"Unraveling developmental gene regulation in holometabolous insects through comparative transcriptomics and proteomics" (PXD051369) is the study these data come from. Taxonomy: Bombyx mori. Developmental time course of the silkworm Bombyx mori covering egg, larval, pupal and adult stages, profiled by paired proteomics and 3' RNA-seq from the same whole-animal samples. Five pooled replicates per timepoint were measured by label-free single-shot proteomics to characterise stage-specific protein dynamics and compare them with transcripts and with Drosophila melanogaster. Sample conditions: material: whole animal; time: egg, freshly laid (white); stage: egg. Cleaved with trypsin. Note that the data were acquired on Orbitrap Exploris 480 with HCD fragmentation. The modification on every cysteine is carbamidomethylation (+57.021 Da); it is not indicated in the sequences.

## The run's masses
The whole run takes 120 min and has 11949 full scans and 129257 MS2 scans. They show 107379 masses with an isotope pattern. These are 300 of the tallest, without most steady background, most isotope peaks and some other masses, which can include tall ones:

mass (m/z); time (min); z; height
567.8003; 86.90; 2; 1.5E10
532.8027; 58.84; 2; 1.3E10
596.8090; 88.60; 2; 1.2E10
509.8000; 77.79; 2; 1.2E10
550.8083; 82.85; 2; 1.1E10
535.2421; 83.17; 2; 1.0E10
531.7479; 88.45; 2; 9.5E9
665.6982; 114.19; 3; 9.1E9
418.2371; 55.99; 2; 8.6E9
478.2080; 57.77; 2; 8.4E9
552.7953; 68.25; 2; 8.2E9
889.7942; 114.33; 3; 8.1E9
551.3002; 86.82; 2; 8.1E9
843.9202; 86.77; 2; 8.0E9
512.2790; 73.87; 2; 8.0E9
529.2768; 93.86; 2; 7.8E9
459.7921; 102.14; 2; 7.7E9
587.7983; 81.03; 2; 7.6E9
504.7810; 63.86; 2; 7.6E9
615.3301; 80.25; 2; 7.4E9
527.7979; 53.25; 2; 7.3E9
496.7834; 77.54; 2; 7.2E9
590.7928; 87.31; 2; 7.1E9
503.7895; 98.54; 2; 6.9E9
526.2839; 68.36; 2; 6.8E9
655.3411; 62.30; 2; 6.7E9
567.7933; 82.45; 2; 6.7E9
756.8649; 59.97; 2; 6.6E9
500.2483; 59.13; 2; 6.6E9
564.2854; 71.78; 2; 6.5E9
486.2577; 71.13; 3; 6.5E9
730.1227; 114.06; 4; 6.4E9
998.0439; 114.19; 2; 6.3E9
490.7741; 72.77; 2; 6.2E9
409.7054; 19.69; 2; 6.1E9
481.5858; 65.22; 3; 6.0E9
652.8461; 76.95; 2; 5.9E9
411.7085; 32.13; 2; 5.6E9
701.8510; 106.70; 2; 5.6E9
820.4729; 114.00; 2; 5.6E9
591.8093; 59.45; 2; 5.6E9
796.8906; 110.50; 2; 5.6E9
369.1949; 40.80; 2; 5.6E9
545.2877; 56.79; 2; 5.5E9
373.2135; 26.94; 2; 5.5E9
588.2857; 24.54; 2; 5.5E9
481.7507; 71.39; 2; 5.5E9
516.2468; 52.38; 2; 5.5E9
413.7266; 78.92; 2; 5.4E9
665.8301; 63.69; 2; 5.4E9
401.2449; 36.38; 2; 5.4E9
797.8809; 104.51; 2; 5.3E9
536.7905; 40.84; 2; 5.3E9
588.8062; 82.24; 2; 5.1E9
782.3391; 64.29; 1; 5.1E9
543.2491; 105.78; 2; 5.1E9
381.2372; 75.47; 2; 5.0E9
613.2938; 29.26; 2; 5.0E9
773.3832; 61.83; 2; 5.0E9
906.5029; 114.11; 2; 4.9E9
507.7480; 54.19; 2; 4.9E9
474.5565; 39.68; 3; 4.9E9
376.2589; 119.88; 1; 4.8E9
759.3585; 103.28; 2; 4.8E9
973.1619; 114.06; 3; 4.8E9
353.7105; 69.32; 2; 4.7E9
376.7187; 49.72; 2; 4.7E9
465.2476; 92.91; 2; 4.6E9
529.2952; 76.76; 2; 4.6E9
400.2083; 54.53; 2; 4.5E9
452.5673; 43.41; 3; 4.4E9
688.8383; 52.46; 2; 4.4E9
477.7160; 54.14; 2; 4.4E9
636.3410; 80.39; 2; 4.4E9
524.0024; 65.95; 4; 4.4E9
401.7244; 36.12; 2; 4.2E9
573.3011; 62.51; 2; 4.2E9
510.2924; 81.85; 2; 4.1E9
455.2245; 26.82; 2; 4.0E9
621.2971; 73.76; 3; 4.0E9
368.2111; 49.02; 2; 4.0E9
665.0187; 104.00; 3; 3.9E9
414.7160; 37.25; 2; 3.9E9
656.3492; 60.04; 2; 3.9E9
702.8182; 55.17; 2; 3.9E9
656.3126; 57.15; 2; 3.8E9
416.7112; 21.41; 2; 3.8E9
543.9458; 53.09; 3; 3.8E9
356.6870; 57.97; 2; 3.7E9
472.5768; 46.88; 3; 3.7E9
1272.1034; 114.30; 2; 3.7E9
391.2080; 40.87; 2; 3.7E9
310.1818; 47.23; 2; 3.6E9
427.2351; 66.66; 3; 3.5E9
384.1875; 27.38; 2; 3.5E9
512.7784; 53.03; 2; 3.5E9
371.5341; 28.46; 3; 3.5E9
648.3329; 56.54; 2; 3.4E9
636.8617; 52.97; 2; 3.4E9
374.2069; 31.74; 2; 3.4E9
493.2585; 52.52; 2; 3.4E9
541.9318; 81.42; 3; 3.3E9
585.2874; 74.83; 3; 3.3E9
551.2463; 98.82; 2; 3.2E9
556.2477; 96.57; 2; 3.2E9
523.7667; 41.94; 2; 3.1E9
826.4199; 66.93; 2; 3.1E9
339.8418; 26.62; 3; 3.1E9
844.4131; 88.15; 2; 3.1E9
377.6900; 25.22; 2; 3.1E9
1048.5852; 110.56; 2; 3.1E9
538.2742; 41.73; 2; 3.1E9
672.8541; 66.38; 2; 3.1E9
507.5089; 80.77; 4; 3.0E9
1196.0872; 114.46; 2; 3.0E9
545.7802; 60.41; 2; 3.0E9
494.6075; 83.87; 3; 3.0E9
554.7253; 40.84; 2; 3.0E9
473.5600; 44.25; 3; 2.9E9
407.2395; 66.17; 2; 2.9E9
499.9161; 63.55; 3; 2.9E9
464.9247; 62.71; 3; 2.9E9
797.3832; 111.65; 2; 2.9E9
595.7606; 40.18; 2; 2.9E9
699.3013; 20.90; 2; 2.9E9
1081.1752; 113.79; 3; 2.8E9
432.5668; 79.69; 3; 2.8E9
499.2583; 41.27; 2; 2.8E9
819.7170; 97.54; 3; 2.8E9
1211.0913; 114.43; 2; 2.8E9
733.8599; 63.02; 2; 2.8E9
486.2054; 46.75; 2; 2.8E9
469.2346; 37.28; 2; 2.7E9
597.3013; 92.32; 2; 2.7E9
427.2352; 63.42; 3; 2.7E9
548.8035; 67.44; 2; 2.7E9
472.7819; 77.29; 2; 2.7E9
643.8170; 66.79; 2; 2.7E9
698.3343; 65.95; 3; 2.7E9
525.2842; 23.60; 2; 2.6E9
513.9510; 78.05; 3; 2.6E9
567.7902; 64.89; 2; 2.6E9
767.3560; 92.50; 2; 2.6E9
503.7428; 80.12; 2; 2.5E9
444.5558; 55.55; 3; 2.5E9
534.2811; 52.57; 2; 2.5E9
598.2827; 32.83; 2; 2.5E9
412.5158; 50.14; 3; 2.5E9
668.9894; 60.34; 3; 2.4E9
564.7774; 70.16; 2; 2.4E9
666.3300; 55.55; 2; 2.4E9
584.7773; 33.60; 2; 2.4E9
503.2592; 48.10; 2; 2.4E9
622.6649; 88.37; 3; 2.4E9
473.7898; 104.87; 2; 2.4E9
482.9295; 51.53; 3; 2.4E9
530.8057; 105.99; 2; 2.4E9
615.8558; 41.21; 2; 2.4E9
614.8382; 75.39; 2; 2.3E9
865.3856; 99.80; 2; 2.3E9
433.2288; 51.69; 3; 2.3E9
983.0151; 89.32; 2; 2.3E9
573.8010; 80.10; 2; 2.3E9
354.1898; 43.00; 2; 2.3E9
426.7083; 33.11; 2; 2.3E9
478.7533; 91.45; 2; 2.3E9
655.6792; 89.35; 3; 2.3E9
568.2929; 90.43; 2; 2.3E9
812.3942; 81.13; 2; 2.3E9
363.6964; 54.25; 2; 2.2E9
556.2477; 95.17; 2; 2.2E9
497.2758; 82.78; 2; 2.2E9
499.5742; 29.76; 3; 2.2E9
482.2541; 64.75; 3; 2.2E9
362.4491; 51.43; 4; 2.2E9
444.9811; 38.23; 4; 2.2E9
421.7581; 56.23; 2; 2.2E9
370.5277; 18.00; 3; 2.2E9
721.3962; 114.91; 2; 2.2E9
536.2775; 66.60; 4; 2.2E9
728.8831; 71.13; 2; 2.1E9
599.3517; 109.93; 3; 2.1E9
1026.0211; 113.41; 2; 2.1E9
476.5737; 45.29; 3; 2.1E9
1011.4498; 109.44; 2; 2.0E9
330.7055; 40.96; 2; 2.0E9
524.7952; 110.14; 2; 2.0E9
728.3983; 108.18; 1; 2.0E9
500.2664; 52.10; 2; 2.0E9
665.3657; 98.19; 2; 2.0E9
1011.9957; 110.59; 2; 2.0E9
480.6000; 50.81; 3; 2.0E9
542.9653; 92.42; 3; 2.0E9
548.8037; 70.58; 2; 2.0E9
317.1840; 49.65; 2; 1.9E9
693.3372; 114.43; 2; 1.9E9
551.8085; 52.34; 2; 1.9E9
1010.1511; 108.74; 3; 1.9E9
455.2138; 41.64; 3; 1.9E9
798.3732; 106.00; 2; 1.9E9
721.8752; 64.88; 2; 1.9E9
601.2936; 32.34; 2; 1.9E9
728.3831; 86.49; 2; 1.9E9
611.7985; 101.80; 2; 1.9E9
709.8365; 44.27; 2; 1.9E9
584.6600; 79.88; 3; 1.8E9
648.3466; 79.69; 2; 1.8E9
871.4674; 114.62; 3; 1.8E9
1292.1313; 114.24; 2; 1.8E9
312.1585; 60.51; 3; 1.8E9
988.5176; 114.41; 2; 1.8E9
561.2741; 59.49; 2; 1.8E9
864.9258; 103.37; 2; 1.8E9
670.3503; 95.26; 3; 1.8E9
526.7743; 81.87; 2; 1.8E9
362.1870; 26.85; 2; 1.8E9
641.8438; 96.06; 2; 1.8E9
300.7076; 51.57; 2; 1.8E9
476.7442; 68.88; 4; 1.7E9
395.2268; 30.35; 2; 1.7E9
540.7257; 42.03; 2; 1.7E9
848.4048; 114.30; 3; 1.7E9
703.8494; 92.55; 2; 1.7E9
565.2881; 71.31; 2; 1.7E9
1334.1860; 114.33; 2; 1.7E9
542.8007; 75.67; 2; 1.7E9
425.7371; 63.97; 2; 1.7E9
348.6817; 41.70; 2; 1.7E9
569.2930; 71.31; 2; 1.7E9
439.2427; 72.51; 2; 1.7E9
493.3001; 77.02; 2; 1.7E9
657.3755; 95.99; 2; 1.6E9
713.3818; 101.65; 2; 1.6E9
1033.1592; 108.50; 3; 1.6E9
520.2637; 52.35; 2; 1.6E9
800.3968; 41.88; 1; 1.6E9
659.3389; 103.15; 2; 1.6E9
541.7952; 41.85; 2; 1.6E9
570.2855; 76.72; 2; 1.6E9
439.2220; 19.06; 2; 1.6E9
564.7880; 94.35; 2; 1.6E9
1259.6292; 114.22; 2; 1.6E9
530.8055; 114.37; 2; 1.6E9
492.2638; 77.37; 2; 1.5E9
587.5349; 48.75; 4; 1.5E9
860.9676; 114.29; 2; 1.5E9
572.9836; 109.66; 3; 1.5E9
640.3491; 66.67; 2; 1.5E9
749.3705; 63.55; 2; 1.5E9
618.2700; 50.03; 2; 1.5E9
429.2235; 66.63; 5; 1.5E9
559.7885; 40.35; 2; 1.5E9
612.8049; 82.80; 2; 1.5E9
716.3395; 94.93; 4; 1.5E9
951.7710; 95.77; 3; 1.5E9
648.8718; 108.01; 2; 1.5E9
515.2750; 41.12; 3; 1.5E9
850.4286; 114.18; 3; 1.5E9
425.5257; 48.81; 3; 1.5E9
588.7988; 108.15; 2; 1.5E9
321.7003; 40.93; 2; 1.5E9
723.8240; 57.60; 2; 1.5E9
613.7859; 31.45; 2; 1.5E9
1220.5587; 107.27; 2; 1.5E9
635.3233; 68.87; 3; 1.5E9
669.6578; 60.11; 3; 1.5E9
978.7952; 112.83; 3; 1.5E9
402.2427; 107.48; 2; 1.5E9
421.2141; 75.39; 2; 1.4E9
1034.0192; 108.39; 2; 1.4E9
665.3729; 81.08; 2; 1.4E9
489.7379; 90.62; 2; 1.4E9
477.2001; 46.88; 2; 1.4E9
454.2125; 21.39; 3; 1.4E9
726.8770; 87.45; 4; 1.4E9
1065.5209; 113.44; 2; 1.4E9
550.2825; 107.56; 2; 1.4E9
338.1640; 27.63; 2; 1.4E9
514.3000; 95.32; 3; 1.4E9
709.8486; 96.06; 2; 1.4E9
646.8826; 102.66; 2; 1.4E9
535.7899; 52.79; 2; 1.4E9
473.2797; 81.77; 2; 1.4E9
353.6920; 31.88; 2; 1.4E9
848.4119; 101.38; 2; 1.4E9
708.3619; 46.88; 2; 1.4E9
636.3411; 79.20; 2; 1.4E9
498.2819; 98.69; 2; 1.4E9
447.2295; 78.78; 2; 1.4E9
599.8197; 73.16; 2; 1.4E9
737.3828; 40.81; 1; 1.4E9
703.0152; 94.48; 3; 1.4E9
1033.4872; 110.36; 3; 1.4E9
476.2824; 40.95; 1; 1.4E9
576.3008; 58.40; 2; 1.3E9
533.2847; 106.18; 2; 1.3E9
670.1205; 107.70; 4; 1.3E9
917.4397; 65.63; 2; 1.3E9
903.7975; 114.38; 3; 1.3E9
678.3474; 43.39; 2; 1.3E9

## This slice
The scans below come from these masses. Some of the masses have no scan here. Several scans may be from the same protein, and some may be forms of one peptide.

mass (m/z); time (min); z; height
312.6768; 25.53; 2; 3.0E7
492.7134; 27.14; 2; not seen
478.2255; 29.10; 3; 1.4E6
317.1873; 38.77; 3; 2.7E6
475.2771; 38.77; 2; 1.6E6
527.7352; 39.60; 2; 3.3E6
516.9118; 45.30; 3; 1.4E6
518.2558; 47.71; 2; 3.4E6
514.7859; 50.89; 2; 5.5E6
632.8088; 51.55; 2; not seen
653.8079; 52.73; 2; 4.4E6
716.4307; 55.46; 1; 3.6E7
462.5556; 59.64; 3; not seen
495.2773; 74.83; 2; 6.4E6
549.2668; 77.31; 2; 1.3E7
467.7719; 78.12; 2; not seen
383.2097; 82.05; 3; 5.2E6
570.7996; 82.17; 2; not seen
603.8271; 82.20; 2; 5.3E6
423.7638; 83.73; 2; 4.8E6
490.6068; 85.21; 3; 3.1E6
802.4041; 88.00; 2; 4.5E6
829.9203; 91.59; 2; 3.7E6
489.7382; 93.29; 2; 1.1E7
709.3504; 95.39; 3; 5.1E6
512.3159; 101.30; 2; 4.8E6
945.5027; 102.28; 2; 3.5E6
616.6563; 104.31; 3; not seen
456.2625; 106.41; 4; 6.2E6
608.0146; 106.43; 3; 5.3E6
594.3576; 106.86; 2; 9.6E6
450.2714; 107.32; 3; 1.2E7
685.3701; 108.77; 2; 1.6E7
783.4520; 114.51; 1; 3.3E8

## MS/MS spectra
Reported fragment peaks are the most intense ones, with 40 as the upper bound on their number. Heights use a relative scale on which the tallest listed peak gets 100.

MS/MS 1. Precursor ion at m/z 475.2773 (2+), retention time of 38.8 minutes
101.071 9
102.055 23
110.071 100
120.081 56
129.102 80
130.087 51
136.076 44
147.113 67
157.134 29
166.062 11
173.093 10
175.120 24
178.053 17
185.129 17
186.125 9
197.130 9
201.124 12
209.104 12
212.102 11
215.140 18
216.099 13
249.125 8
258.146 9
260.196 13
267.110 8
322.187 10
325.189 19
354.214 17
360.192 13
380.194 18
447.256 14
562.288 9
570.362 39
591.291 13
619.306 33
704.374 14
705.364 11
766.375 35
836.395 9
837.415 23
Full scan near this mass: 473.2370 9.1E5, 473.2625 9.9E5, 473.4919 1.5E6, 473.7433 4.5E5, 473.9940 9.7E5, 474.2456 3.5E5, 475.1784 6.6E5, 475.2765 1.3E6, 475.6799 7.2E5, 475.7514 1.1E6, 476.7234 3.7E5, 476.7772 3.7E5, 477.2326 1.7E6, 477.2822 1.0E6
Candidate peptides:
1. LEHPNIVK (firm)
Source protein: Nuclear receptor-binding protein homolog (A0A8R2LY31)
Fragment ions: imm E at 102.055, imm H at 110.071, y1-H2O+ at 129.102, y1-NH3+ at 130.087, y1+ at 147.113, a2+ at 215.140, internal-PNI at 325.189, y6++ at 354.214, b3+ at 380.194, y5+ at 570.362, b5+ at 591.291, b6+ at 704.374

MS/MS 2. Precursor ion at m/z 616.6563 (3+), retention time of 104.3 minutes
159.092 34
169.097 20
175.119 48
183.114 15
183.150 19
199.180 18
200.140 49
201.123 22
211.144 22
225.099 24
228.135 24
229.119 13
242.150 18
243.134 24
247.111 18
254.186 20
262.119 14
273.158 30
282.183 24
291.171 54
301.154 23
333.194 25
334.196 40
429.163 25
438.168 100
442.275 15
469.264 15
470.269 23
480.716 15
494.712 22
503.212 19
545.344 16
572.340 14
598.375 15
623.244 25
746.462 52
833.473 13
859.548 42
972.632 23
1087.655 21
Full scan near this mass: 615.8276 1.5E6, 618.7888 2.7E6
Candidate peptides:
1. HSDAPDHDLLMTIILR via the M+1 peak (good)
Source protein: Nuclear receptor-binding protein homolog (A0A8R2LY31)
Fragment ions: y1+ at 175.119, b2+ at 225.099, b8-H2O++ at 429.163, b8++ at 438.168, b9++ at 494.712, b6+ at 623.244, y6+ at 746.462, y7+ at 859.548, y8+ at 972.632, y9+ at 1087.655

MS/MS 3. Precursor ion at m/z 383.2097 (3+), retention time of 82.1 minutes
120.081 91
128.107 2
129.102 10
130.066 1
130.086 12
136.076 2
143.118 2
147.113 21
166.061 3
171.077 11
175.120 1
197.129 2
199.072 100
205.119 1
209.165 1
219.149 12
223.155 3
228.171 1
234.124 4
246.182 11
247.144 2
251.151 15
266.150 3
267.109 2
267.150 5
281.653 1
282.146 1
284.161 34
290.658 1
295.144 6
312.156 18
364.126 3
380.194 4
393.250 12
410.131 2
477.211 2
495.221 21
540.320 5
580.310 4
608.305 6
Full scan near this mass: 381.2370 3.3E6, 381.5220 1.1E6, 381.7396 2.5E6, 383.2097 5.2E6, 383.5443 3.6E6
Candidate peptides:
1. LHEDLFFVK (firm)
Source protein: Microvitellogenin-like (A0A8R1WPM9)
Fragment ions: imm F at 120.081, y1-H2O+ at 129.102, y1-NH3+ at 130.086, y1+ at 147.113, y3++ at 197.129, internal-FV-CO at 219.149, a2+ at 223.155, y2-H2O+ at 228.171, y2+ at 246.182, internal-FV at 247.144, b2+ at 251.151, internal-HE at 267.109, internal-FF-CO at 267.150, internal-FF at 295.144, b3+ at 380.194, y3+ at 393.250, b4-H2O+ at 477.211, b4+ at 495.221, y4+ at 540.320, a5+ at 580.310, b5+ at 608.305

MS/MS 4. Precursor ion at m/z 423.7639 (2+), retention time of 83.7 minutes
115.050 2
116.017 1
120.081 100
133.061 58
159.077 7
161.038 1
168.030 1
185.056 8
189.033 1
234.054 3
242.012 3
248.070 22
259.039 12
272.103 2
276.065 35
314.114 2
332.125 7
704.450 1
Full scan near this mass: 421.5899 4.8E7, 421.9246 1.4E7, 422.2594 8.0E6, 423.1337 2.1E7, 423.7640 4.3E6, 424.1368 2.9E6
Candidate peptides:
1. AAGLVIFR (tentative)
Source protein: Bis(5'-nucleosyl)-tetraphosphatase [asymmetrical] (101741900, A0A8R2GAF3), if the peptide is right
Fragment ions: imm F at 120.081, y6+ at 704.450

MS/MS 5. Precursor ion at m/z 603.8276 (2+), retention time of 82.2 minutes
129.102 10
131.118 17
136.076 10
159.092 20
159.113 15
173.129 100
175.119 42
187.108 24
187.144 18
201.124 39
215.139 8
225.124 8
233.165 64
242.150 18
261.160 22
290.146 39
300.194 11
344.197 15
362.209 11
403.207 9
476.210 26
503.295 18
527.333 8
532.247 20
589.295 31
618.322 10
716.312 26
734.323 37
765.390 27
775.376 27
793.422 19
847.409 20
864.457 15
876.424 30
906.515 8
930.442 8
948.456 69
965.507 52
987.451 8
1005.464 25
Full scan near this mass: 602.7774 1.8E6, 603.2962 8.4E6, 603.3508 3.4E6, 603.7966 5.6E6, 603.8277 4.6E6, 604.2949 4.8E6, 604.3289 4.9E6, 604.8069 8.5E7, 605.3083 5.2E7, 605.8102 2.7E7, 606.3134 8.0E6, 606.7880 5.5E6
Candidate peptides:
1. IQTVFDNLTR (firm)
Source protein: Nuclear receptor-binding protein homolog (A0A8R2LY31)
Fragment ions: y1+ at 175.119, b2-NH3+ at 225.124, b2+ at 242.150, y4+ at 503.295, y5+ at 618.322, y6+ at 765.390, y7+ at 864.457, y8+ at 965.507

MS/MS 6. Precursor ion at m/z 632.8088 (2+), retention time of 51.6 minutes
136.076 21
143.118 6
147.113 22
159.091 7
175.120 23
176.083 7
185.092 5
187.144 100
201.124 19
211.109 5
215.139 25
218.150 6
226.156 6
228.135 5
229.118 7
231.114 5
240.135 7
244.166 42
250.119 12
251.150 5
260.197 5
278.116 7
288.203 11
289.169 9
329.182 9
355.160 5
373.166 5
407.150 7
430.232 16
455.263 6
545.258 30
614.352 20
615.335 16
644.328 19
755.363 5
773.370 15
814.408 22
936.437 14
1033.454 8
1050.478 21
Candidate peptides:
1. TLNYEVN(deam)GEPK (firm)
Source protein: Bis(5'-nucleosyl)-tetraphosphatase [asymmetrical] (101741900, A0A8R2GAF3)
Fragment ions: imm Y at 136.076, y1+ at 147.113, a2+ at 187.144, internal-EV-CO at 201.124, internal-EV-H2O at 211.109, b2+ at 215.139, y2-H2O+ at 226.156, internal-LN at 228.135, internal-EV at 229.118, y2+ at 244.166, internal-NY-CO at 250.119, internal-NY at 278.116, b3+ at 329.182, y4+ at 430.232, y5+ at 545.258, y6+ at 644.328, y7-H2O+ at 755.363, y7+ at 773.370, y8+ at 936.437, y9-NH3+ at 1033.454, y9+ at 1050.478

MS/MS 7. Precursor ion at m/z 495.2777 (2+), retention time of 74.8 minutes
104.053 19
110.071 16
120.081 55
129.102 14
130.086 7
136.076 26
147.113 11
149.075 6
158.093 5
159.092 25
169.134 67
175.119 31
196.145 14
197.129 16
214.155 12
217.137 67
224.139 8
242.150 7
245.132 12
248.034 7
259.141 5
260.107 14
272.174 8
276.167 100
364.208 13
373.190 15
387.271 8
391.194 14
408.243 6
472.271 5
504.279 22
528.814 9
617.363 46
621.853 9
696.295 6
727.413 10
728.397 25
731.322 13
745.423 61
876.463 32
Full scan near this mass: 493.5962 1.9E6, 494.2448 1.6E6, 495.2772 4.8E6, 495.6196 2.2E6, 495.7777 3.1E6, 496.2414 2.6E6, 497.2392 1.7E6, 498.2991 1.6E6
Candidate peptides:
1. IMQLLDTR (firm)
Source protein: SAM domain-containing protein (A0A8R2G9B1)
Fragment ions: imm M at 104.053, y1-NH3+ at 158.093, y1+ at 175.119, internal-QL-CO at 214.155, a2+ at 217.137, internal-QL at 242.150, b2+ at 245.132, y2-NH3+ at 259.141, internal-MQ at 260.107, y2+ at 276.167, y6-H2O++ at 364.208, b3+ at 373.190, y3+ at 391.194, y4+ at 504.279, y5+ at 617.363, y6-H2O+ at 727.413, y6-NH3+ at 728.397, y6+ at 745.423, y7+ at 876.463

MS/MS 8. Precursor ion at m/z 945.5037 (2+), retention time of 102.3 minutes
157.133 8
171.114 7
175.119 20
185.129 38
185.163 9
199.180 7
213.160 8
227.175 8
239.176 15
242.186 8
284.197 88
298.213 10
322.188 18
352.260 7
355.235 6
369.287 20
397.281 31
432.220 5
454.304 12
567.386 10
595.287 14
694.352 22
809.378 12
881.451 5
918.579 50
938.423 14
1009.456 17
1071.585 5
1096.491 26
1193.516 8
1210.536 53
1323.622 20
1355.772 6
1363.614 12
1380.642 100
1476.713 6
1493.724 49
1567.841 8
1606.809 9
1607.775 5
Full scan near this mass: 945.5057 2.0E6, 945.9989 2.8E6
Candidate peptides:
1. LAVILGLNSAEDVYQER (firm)
Source protein: SAM domain-containing protein (A0A8R2G9B1)
Fragment ions: a2+ at 157.133, internal-AV at 171.114, y1+ at 175.119, b2+ at 185.129, internal-IL-CO at 199.180, internal-VI at 213.160, internal-IL at 227.175, b3+ at 284.197, a4+ at 369.287, b4+ at 397.281, y3+ at 432.220, b6+ at 567.386, y4+ at 595.287, y5+ at 694.352, y6+ at 809.378, y7+ at 938.423, y8+ at 1009.456, y9+ at 1096.491, y10-NH3+ at 1193.516, y10+ at 1210.536, y11+ at 1323.622, y12-NH3+ at 1363.614, y12+ at 1380.642, y13+ at 1493.724, y14+ at 1606.809

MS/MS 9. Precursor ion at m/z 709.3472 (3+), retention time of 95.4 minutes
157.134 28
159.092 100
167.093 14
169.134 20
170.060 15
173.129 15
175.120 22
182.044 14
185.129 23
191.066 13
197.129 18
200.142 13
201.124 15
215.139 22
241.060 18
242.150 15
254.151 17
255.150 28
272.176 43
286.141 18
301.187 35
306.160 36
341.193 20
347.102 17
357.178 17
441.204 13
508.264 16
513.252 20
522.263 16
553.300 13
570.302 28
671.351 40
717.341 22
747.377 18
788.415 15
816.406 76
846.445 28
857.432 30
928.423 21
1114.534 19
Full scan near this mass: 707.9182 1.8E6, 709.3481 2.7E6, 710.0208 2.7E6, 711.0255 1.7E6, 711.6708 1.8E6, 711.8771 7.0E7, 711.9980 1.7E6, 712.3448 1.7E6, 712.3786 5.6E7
Candidate peptides:
1. WLSLQEAQEISKYEDMR (tentative)
Source protein: Bis(5'-nucleosyl)-tetraphosphatase [asymmetrical] (101741900, A0A8R2GAF3), if the peptide is right
Fragment ions: imm W at 159.092, y1+ at 175.120, a2+ at 272.176, y2+ at 306.160, y7+ at 928.423

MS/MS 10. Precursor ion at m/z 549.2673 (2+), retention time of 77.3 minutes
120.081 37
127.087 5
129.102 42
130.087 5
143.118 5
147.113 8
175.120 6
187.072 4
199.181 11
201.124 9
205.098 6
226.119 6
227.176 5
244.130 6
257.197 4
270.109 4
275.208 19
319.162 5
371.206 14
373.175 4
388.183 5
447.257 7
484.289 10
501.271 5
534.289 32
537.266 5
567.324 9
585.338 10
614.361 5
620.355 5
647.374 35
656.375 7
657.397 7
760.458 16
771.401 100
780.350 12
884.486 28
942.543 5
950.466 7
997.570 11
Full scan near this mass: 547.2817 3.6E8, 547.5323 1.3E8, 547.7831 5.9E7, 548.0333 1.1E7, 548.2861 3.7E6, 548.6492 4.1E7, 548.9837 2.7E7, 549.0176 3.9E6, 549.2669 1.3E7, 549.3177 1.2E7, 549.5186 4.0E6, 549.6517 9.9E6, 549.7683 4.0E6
Candidate peptides:
1. FGLGADFAGDK (firm)
Source protein: Microvitellogenin-like (A0A8R1WPM9)
Fragment ions: imm F at 120.081, y1-H2O+ at 129.102, y1-NH3+ at 130.087, y1+ at 147.113, b2+ at 205.098, y2-H2O+ at 244.130, y3+ at 319.162, y4-NH3+ at 373.175, y5+ at 537.266, y8+ at 780.350, y10+ at 950.466
Looks chimeric with: RVDITADIILSGDKK/3 at m/z 548.65, with y2+ at 275.208, b3+ at 371.206, y4+ at 447.257, b4+ at 484.289, y5+ at 534.289, b5+ at 585.338, y6+ at 647.374, b6+ at 656.375, y7+ at 760.458, b7+ at 771.401, b8+ at 884.486, b9+ at 997.570

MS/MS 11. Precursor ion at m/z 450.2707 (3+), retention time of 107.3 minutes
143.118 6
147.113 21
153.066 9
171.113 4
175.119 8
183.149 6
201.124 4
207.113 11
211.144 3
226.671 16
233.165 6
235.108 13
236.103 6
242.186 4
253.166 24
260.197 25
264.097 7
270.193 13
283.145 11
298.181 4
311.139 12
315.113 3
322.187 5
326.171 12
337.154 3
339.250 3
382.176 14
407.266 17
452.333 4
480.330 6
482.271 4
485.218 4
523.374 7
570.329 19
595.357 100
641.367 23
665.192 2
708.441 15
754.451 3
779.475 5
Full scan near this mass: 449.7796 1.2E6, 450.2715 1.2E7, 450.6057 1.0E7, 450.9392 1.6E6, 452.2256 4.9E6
Candidate peptides:
1. IRPIDIAYFLK (firm)
Source protein: Microvitellogenin-like (A0A8R1WPM9)
Fragment ions: y1+ at 147.113, b3-H2O++ at 175.119, internal-PI-CO at 183.149, internal-AY-CO at 207.113, internal-PI at 211.144, internal-AY at 235.108, y2-H2O+ at 242.186, b2-NH3+ at 253.166, y2+ at 260.197, b2+ at 270.193, internal-YF-CO at 283.145, b5++ at 298.181, internal-YF at 311.139, internal-PID at 326.171, a3+ at 339.250, internal-AYF at 382.176, y3+ at 407.266, a4+ at 452.333, b4+ at 480.330, internal-RPID at 482.271, y4+ at 570.329, b5+ at 595.357, y5+ at 641.367, b6+ at 708.441, y6+ at 754.451, b7+ at 779.475

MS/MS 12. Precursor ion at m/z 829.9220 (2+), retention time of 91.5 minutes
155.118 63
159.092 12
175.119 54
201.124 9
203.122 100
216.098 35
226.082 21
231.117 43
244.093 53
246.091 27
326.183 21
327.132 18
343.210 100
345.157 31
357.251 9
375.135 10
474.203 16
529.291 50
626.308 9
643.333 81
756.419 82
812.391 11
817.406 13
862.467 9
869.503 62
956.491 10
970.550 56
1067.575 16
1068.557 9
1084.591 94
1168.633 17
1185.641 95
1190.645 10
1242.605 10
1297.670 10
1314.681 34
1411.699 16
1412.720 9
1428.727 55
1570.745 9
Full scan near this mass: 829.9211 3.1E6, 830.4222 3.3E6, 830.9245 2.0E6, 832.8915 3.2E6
Candidate peptides:
1. VMNETNTLINWPAR (firm)
Source protein: SAM domain-containing protein (A0A8R2G9B1)
Fragment ions: imm W at 159.092, y1+ at 175.119, a2+ at 203.122, internal-TN at 216.098, internal-NE-H2O at 226.082, b2+ at 231.117, internal-NE at 244.093, internal-MN at 246.091, y3-NH3+ at 326.183, y3+ at 343.210, b3+ at 345.157, internal-MNE at 375.135, b4+ at 474.203, y4+ at 529.291, y5-NH3+ at 626.308, y5+ at 643.333, y6+ at 756.419, y7+ at 869.503, y8+ at 970.550, y9-NH3+ at 1067.575, y9+ at 1084.591, y10+ at 1185.641, y11+ at 1314.681, y12-NH3+ at 1411.699, y12+ at 1428.727

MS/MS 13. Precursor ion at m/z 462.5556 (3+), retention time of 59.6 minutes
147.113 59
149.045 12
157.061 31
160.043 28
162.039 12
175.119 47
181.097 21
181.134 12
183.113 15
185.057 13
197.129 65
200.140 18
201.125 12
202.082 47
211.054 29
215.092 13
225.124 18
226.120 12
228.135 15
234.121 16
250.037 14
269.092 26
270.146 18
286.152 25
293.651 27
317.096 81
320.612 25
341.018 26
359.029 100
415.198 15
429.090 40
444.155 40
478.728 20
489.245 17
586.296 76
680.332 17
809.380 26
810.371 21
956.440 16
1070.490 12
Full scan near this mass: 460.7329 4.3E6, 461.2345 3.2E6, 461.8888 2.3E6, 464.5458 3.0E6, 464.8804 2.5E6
Candidate peptides:
1. SNINFEDRFDK via the M+1 peak (firm)
Source protein: Transmembrane 9 superfamily member (A0A8R2ARY1)
Fragment ions: y1+ at 147.113, b2-NH3+ at 185.057, b2+ at 202.082, y7++ at 478.728, y5+ at 680.332, y6+ at 809.380, y7+ at 956.440, y8+ at 1070.490

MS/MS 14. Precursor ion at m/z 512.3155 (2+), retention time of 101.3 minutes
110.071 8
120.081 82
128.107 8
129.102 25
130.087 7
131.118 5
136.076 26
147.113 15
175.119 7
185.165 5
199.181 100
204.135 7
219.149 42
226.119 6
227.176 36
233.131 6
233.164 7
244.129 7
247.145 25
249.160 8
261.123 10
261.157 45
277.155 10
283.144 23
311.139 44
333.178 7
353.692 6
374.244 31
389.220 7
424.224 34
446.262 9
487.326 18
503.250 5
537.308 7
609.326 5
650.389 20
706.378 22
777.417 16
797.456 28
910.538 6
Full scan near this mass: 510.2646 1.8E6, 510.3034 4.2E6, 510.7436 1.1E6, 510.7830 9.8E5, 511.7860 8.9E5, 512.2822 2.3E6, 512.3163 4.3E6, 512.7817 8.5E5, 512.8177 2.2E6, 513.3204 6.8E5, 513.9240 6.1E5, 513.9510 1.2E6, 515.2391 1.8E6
Candidate peptides:
1. LLFYIINK (firm)
Source protein: Microvitellogenin-like (A0A8R1WPM9)
Fragment ions: imm F at 120.081, y1-H2O+ at 129.102, y1-NH3+ at 130.087, imm Y at 136.076, y1+ at 147.113, a2+ at 199.181, b2+ at 227.176, y2-NH3+ at 244.129, internal-YI-CO at 249.160, y2+ at 261.157, internal-YI at 277.155, internal-FY-CO at 283.144, internal-FY at 311.139, b3+ at 374.244, internal-LFY at 424.224, y4+ at 487.326, b4+ at 537.308, b5+ at 650.389, y6+ at 797.456, y7+ at 910.538

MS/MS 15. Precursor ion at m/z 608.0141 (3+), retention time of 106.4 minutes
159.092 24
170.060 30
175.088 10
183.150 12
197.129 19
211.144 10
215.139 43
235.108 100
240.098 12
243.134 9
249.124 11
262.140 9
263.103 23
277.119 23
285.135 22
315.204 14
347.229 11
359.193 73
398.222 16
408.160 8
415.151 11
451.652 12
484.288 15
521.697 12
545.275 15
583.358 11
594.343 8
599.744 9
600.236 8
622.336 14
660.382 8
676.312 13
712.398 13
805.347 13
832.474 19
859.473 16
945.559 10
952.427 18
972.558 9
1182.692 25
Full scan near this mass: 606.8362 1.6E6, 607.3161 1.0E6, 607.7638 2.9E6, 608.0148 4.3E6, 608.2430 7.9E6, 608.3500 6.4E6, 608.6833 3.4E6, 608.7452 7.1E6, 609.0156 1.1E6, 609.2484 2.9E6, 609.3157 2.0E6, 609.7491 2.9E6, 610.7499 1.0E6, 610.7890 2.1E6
Candidate peptides:
1. ELLFHPLLFEVHSLK (firm)
Source protein: Nuclear receptor-binding protein homolog (A0A8R2LY31)
Fragment ions: a2+ at 215.139, b2+ at 243.134, y3+ at 347.229, internal-LFH at 398.222, y4+ at 484.288, y5+ at 583.358, b5-H2O+ at 622.336, y11++ at 660.382, y6+ at 712.398, b7-H2O+ at 832.474, y7+ at 859.473, b8-H2O+ at 945.559, y8+ at 972.558, y10+ at 1182.692
Looks chimeric with: DFFEMWPDK/2 at m/z 607.76, with y2+ at 262.140, b2+ at 263.103, y3+ at 359.193, y4+ at 545.275, y5+ at 676.312, y7+ at 952.427

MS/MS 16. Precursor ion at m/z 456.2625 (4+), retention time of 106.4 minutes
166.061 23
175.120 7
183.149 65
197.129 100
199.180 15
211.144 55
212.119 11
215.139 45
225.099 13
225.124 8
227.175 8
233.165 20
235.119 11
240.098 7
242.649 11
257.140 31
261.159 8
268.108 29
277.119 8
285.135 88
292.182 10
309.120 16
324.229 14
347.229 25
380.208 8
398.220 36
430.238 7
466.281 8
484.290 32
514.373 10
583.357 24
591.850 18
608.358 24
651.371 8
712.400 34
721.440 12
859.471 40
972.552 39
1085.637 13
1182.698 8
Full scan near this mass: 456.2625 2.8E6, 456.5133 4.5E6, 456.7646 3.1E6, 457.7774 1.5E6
The same neutral mass as scan 15, at another charge and at about the same time. The peaks in common include that scan's y3+, y4+, y5+, y6+, y7+, y8+ and y10+.
Candidate peptides:
1. ELLFHPLLFEVHSLK (firm)
Source protein: Nuclear receptor-binding protein homolog (A0A8R2LY31)
Fragment ions: a2+ at 215.139, b2-H2O+ at 225.124, y4++ at 242.649, y5++ at 292.182, internal-PLL at 324.229, y3+ at 347.229, internal-LFH at 398.220, y7++ at 430.238, y4-H2O+ at 466.281, y4+ at 484.290, y5+ at 583.357, y10++ at 591.850, y11-H2O++ at 651.371, y6+ at 712.400, y7+ at 859.471, y8+ at 972.552, y9+ at 1085.637, y10+ at 1182.698

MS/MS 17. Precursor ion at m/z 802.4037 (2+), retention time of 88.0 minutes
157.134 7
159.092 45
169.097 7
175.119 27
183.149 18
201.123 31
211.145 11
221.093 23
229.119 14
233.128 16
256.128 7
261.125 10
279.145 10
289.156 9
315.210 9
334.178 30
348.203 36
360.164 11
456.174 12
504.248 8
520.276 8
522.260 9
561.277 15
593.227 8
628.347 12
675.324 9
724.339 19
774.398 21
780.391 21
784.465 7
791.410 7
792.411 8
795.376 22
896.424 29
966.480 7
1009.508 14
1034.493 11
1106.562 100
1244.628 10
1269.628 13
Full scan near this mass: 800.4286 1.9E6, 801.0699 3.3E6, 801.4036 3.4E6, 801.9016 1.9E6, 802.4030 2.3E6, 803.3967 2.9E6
Candidate peptides:
1. YGIYPLTAYGSGAGGR via the M+1 peak (firm)
Source protein: Nuclear receptor-binding protein homolog (A0A8R2LY31)
Fragment ions: y1+ at 175.119, internal-PL-CO at 183.149, internal-PL at 211.145, b2+ at 221.093, internal-YP-CO at 233.128, internal-YP at 261.125, b3+ at 334.178, y6+ at 504.248, y7+ at 561.277, y8+ at 724.339, y9+ at 795.376, y10+ at 896.424, y11+ at 1009.508, y12+ at 1106.562, y13+ at 1269.628

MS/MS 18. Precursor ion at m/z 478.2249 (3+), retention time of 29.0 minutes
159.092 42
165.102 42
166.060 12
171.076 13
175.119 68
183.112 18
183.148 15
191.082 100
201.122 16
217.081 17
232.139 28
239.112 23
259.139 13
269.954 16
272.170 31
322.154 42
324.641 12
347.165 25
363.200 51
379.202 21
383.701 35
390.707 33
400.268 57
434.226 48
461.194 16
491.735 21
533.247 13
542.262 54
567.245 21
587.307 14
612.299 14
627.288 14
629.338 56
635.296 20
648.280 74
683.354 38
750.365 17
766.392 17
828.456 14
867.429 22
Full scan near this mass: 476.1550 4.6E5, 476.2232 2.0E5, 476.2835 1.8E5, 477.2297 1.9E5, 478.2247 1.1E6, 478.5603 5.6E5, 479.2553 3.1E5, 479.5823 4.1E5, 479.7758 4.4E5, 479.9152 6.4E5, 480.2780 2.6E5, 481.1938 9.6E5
Candidate peptides:
1. YWTDTHNDKPR (firm)
Source protein: Nuclear receptor-binding protein homolog (A0A8R2LY31)
Fragment ions: imm W at 159.092, y1+ at 175.119, internal-TD at 217.081, internal-TH at 239.112, y2+ at 272.170, a2+ at 322.154, y6++ at 383.701, y3+ at 400.268, y7++ at 434.226, y8++ at 491.735, y9-H2O++ at 533.247, y9++ at 542.262, y5-NH3+ at 612.299, y5+ at 629.338, y10++ at 635.296, y6+ at 766.392, y7+ at 867.429

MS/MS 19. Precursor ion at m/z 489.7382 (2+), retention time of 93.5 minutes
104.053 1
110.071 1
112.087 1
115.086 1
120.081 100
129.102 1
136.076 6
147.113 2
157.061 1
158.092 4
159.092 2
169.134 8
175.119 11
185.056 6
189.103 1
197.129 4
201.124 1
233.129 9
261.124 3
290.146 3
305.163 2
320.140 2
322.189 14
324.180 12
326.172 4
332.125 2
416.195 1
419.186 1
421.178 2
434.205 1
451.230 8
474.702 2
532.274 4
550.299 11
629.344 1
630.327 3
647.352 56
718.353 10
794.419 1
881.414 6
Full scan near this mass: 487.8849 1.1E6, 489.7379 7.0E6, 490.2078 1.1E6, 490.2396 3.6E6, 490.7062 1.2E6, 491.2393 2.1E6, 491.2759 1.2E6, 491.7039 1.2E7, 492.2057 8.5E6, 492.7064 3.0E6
Candidate peptides:
1. PYWIEDR (firm)
Source protein: Microvitellogenin-like (A0A8R1WPM9)
Fragment ions: imm R-NH3 at 112.087, imm Y at 136.076, y1-NH3+ at 158.092, imm W at 159.092, y1+ at 175.119, a2+ at 233.129, b2+ at 261.124, y2+ at 290.146, y3+ at 419.186, y4+ at 532.274, y5+ at 718.353, y6+ at 881.414

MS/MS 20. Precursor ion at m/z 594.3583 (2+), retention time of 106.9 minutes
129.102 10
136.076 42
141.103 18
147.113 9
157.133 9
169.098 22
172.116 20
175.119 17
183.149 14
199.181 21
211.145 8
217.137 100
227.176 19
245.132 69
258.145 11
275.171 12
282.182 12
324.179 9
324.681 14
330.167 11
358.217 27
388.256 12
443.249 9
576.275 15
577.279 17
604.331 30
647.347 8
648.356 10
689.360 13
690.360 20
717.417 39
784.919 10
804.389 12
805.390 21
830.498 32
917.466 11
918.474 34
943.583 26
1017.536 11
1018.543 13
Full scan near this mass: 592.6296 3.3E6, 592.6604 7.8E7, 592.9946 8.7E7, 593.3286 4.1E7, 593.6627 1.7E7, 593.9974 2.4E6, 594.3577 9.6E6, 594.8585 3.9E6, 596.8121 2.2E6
Candidate peptides:
1. MLLLISELQK (firm)
Source protein: SAM domain-containing protein (A0A8R2G9B1)
Fragment ions: y1-H2O+ at 129.102, y1+ at 147.113, internal-LL-CO at 199.181, a2+ at 217.137, internal-LL at 227.176, b2+ at 245.132, y2-NH3+ at 258.145, y2+ at 275.171, internal-ISE at 330.167, b3+ at 358.217, y3+ at 388.256, internal-LISE at 443.249, y5+ at 604.331, y6+ at 717.417, y7+ at 830.498, y8+ at 943.583

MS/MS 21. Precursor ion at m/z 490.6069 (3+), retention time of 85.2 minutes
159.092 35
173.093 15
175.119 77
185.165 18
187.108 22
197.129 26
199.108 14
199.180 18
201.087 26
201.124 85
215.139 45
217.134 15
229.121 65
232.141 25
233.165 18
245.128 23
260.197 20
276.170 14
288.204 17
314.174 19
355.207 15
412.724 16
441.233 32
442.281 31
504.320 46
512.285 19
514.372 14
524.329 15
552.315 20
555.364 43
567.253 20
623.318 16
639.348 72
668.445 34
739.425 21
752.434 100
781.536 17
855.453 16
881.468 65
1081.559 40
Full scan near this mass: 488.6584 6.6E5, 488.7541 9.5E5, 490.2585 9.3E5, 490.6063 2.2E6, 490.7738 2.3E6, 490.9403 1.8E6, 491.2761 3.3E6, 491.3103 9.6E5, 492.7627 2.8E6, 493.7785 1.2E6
Candidate peptides:
1. IFKPESYTPFLK (good)
Source protein: MMS19 nucleotide excision repair protein (A0A8R2G739)
Fragment ions: a2+ at 233.165, y2+ at 260.197, y4+ at 504.320, y7+ at 855.453, y9+ at 1081.559
Looks chimeric with: VEISTYLR/2 at m/z 490.77, with y1+ at 175.119, b2+ at 229.121, y2+ at 288.204, y4+ at 552.315, y5+ at 639.348, y6+ at 752.434, y7+ at 881.468

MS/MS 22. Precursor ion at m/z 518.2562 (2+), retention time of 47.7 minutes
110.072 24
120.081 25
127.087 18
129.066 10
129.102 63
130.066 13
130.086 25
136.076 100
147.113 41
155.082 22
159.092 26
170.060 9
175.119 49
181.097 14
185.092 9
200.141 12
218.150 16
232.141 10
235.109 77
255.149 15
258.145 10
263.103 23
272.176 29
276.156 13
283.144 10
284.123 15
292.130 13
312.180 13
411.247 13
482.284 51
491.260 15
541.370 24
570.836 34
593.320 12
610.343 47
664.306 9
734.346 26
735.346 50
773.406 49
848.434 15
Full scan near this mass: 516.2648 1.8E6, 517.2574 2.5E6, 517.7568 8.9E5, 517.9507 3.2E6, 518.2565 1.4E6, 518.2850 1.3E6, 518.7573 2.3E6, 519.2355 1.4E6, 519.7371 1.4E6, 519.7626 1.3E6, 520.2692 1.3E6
Candidate peptides:
1. DFYQAVHR (firm)
Source protein: Microvitellogenin-like (A0A8R1WPM9)
Fragment ions: imm H at 110.072, imm F at 120.081, imm Y at 136.076, y1+ at 175.119, a2+ at 235.109, b2+ at 263.103, internal-YQ at 292.130, y2+ at 312.180, y3+ at 411.247, y4+ at 482.284, y5-NH3+ at 593.320, y5+ at 610.343, y6+ at 773.406

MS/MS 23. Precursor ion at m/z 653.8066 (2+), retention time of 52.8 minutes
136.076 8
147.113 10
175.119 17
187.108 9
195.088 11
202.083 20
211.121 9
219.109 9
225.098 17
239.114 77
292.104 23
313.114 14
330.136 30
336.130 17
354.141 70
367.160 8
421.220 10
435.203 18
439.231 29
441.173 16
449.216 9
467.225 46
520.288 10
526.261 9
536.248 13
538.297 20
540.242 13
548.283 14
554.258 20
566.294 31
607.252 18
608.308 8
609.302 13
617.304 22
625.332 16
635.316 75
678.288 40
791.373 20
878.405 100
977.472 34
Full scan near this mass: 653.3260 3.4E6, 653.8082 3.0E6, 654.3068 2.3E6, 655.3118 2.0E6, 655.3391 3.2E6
Candidate peptides:
1. SNQVSIAGDMER (firm)
Source protein: SAM domain-containing protein (A0A8R2G9B1)
Fragment ions: y1+ at 175.119, b2+ at 202.083, b3-NH3+ at 313.114, y3+ at 435.203, y5+ at 607.252, y6+ at 678.288, y7+ at 791.373, y8+ at 878.405, y9+ at 977.472

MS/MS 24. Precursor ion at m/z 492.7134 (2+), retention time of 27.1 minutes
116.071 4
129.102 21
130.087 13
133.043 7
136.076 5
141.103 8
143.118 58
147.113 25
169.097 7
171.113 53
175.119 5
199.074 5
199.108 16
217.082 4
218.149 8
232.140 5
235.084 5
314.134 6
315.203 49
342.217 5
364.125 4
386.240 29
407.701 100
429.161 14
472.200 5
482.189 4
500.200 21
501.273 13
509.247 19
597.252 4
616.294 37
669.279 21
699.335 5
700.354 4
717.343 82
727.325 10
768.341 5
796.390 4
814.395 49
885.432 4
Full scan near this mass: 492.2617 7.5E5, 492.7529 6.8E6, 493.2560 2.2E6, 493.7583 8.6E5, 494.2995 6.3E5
Candidate peptides:
1. ESVCGGGYR (good)
Source protein: SAM domain-containing protein (A0A8R2G9B1)
Fragment ions: imm C(cam) at 133.043, imm Y at 136.076, y1+ at 175.119, b2-H2O+ at 199.074, b2+ at 217.082, y5+ at 509.247, y6+ at 669.279, y7+ at 768.341
Looks chimeric with: VAPTDDAPAK/2 at m/z 492.75, with y1+ at 147.113, b2+ at 171.113, y2+ at 218.149, y3+ at 315.203, y4+ at 386.240, y6+ at 616.294, y7+ at 717.343, y8+ at 814.395, y9+ at 885.432

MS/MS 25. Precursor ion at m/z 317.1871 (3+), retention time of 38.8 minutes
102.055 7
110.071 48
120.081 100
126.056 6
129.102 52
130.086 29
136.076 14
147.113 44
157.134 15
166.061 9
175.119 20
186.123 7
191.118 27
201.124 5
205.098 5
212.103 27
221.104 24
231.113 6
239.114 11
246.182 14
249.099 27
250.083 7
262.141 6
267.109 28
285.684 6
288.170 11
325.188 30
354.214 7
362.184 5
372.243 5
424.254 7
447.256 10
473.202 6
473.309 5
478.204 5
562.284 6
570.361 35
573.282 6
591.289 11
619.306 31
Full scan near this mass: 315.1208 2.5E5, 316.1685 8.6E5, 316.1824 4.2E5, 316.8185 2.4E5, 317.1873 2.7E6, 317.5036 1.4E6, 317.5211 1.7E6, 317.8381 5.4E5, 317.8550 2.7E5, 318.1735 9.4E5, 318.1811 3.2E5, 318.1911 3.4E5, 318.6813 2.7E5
Same neutral mass as scan 1, in a different charge state and at about the same time. Recurring here: scan 1's b5+, y1+, y5+ and y6++.
Candidate peptides:
1. LEHPNIVK (firm)
Source protein: Nuclear receptor-binding protein homolog (A0A8R2LY31)
Fragment ions: imm E at 102.055, imm H at 110.071, y1-H2O+ at 129.102, y1-NH3+ at 130.086, y1+ at 147.113, y2+ at 246.182, y5++ at 285.684, internal-PNI at 325.188, y6++ at 354.214, b3-H2O+ at 362.184, internal-PNIV at 424.254, y4+ at 473.309, internal-EHPN at 478.204, y5+ at 570.361, b5-H2O+ at 573.282, b5+ at 591.289

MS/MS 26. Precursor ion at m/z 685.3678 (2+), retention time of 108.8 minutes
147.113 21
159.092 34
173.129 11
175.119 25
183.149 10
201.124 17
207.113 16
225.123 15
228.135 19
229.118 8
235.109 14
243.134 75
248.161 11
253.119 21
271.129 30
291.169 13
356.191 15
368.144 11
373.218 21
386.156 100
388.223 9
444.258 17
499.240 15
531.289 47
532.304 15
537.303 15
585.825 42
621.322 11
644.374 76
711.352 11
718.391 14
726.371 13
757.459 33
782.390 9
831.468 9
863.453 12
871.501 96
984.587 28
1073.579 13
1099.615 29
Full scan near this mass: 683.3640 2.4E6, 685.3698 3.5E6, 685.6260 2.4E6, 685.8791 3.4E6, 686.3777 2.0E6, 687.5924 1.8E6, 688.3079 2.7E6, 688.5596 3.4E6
Candidate peptides: unassigned

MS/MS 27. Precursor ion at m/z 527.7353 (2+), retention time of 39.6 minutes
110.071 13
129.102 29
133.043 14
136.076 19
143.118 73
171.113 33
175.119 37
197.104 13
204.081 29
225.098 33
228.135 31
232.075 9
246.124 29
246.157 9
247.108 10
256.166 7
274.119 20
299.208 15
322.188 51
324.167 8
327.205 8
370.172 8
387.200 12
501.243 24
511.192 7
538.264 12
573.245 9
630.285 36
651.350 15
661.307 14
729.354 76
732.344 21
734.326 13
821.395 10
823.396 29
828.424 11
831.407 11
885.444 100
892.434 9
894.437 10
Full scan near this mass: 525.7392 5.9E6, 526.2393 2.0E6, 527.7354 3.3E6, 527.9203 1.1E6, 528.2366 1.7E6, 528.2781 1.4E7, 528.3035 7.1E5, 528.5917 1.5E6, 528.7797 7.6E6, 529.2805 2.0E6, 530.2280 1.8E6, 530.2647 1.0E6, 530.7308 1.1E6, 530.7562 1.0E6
Candidate peptides:
1. CAGDIYEAR (firm)
Source protein: SAM domain-containing protein (A0A8R2G9B1)
Fragment ions: a1+ at 133.043, imm Y at 136.076, y1+ at 175.119, a2+ at 204.081, b2+ at 232.075, y2+ at 246.157, y4+ at 538.264, y5+ at 651.350, y7+ at 823.396, y8+ at 894.437
Looks chimeric with: AVGVVENPDR/2 at m/z 528.28, with b2+ at 171.113, b3+ at 228.135, b4+ at 327.205, y3+ at 387.200, y4+ at 501.243, y5+ at 630.285, y6+ at 729.354, y7+ at 828.424, y8+ at 885.444

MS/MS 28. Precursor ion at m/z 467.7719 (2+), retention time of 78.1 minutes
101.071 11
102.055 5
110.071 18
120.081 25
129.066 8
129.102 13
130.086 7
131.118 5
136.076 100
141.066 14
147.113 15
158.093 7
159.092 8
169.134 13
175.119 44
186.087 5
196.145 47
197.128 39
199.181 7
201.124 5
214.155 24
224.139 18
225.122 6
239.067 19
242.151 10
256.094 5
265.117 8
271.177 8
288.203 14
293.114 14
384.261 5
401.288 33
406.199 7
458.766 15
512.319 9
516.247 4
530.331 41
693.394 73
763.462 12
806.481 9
Candidate peptides:
1. QLYELLR (firm)
Source protein: SAM domain-containing protein (A0A8R2G9B1)
Fragment ions: a1+ at 101.071, imm E at 102.055, imm Y at 136.076, y1-NH3+ at 158.093, y1+ at 175.119, a2+ at 214.155, b2-H2O+ at 224.139, b2-NH3+ at 225.122, b2+ at 242.151, internal-YE-CO at 265.117, y2-NH3+ at 271.177, y2+ at 288.203, internal-YE at 293.114, y3-NH3+ at 384.261, y3+ at 401.288, internal-LYE at 406.199, prec-H2O++ at 458.766, y4-H2O+ at 512.319, b4-H2O+ at 516.247, y4+ at 530.331, y5+ at 693.394, y6+ at 806.481

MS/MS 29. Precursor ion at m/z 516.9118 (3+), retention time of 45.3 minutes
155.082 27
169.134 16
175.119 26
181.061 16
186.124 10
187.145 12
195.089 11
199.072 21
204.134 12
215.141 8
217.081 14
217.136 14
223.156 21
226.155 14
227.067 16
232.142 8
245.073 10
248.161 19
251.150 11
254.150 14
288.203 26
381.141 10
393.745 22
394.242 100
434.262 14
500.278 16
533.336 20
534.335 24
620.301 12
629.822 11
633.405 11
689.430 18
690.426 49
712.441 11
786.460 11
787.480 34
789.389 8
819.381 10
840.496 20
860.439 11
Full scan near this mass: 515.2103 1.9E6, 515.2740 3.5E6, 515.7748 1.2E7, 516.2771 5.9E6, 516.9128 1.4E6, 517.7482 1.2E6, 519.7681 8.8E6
Candidate peptides: unidentified

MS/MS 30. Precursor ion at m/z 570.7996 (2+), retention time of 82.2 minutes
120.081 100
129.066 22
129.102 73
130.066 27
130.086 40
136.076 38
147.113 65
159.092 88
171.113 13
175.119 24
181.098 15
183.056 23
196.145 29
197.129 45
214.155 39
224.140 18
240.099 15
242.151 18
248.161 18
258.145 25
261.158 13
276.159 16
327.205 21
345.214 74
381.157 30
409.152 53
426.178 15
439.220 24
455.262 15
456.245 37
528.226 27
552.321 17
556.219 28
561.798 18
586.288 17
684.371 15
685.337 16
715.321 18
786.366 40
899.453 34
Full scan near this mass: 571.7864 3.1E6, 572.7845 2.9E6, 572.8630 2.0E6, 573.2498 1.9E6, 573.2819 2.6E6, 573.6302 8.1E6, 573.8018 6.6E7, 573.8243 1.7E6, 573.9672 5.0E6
Candidate peptides:
1. QLLAEFYEK (firm)
Source protein: Bis(5'-nucleosyl)-tetraphosphatase [asymmetrical] (101741900, A0A8R2GAF3)
Fragment ions: imm F at 120.081, y1-H2O+ at 129.102, y1-NH3+ at 130.086, imm Y at 136.076, y1+ at 147.113, a2+ at 214.155, b2-H2O+ at 224.140, b2+ at 242.151, y2-H2O+ at 258.145, y2+ at 276.159, y3+ at 439.220, prec-H2O++ at 561.798, y4+ at 586.288, b6-H2O+ at 684.371, y6+ at 786.366, y7+ at 899.453

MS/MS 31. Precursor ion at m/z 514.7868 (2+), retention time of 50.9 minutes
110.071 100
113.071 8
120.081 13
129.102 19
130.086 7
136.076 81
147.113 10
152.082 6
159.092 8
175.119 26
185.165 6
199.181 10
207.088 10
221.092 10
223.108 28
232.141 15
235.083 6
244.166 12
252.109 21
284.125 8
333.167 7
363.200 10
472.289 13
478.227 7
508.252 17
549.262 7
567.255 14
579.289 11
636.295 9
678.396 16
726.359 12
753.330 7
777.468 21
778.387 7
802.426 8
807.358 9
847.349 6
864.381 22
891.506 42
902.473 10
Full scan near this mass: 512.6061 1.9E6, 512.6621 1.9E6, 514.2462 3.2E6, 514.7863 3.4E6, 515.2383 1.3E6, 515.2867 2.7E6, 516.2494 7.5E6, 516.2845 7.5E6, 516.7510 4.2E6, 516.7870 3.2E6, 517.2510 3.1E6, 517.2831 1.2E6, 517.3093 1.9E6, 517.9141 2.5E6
Candidate peptides:
1. HNVYINIR (firm)
Source protein: SAM domain-containing protein (A0A8R2G9B1)
Fragment ions: imm H at 110.071, imm Y at 136.076, y1+ at 175.119, b2-NH3+ at 235.083, b2+ at 252.109, b3-H2O+ at 333.167, y5+ at 678.396, y6+ at 777.468, y7+ at 891.506

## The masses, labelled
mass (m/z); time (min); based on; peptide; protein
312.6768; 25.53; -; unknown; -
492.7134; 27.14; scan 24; ESVCGGGYR; SAM domain-containing protein (A0A8R2G9B1)
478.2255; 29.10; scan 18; YWTDTHNDKPR; Nuclear receptor-binding protein homolog (A0A8R2LY31)
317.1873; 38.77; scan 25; LEHPNIVK; Nuclear receptor-binding protein homolog (A0A8R2LY31)
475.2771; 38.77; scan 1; LEHPNIVK; Nuclear receptor-binding protein homolog (A0A8R2LY31)
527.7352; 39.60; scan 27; CAGDIYEAR; SAM domain-containing protein (A0A8R2G9B1)
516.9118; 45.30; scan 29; unknown; -
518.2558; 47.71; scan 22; DFYQAVHR; Microvitellogenin-like (A0A8R1WPM9)
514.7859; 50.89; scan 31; HNVYINIR; SAM domain-containing protein (A0A8R2G9B1)
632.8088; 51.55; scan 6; TLNYEVN(deam)GEPK; Bis(5'-nucleosyl)-tetraphosphatase [asymmetrical] (A0A8R2GAF3)
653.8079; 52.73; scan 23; SNQVSIAGDMER; SAM domain-containing protein (A0A8R2G9B1)
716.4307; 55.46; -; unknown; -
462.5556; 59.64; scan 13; SNINFEDRFDK via the M+1 peak; Transmembrane 9 superfamily member (A0A8R2ARY1)
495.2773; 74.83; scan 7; IMQLLDTR; SAM domain-containing protein (A0A8R2G9B1)
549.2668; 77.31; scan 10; FGLGADFAGDK; Microvitellogenin-like (A0A8R1WPM9)
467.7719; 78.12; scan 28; QLYELLR; SAM domain-containing protein (A0A8R2G9B1)
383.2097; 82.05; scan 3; LHEDLFFVK; Microvitellogenin-like (A0A8R1WPM9)
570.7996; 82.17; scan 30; QLLAEFYEK; Bis(5'-nucleosyl)-tetraphosphatase [asymmetrical] (A0A8R2GAF3)
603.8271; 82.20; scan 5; IQTVFDNLTR; Nuclear receptor-binding protein homolog (A0A8R2LY31)
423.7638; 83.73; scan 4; AAGLVIFR (uncertain); Bis(5'-nucleosyl)-tetraphosphatase [asymmetrical] (A0A8R2GAF3), if the peptide is right
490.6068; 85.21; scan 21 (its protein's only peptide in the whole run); IFKPESYTPFLK; MMS19 nucleotide excision repair protein (A0A8R2G739) (rests on one peptide)
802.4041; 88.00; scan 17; YGIYPLTAYGSGAGGR via the M+1 peak; Nuclear receptor-binding protein homolog (A0A8R2LY31)
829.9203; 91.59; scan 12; VMNETNTLINWPAR; SAM domain-containing protein (A0A8R2G9B1)
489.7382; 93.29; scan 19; PYWIEDR; Microvitellogenin-like (A0A8R1WPM9)
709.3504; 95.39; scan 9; WLSLQEAQEISKYEDMR (uncertain); Bis(5'-nucleosyl)-tetraphosphatase [asymmetrical] (A0A8R2GAF3), if the peptide is right
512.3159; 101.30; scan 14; LLFYIINK; Microvitellogenin-like (A0A8R1WPM9)
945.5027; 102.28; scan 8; LAVILGLNSAEDVYQER; SAM domain-containing protein (A0A8R2G9B1)
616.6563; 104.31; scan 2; HSDAPDHDLLMTIILR via the M+1 peak; Nuclear receptor-binding protein homolog (A0A8R2LY31)
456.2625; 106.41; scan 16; ELLFHPLLFEVHSLK; Nuclear receptor-binding protein homolog (A0A8R2LY31)
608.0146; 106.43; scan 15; ELLFHPLLFEVHSLK; Nuclear receptor-binding protein homolog (A0A8R2LY31)
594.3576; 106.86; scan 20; MLLLISELQK; SAM domain-containing protein (A0A8R2G9B1)
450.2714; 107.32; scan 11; IRPIDIAYFLK; Microvitellogenin-like (A0A8R1WPM9)
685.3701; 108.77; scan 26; unknown; -
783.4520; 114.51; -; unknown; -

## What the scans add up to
- Scans 1, 2, 5, 15, 16, 17, 18 and 25: 6 peptides of Nuclear receptor-binding protein homolog (A0A8R2LY31). These scans cover residues 86-103, 107-117, 293-307, 371-386 and 423-438 of its 514 residues.
- Scans 3, 10, 11, 14, 19 and 22: 6 peptides of Microvitellogenin-like (A0A8R1WPM9). These scans cover residues 77-84, 138-146, 158-168, 188-194, 199-209 and 246-253 of its 293 residues.
- Scans 6 and 30: 2 peptides of Bis(5'-nucleosyl)-tetraphosphatase [asymmetrical] (101741900, A0A8R2GAF3). These scans cover residues 74-84 and 128-136 of its 140 residues. Scans 4 and 9 may belong here too.
- Scans 7, 8, 12, 20, 23, 24, 27, 28 and 31: 9 peptides of SAM domain-containing protein (A0A8R2G9B1). These scans cover residues 44-60, 89-102, 131-138, 189-200, 392-399, 417-425, 674-682, 739-745 and 788-797 of its 831 residues.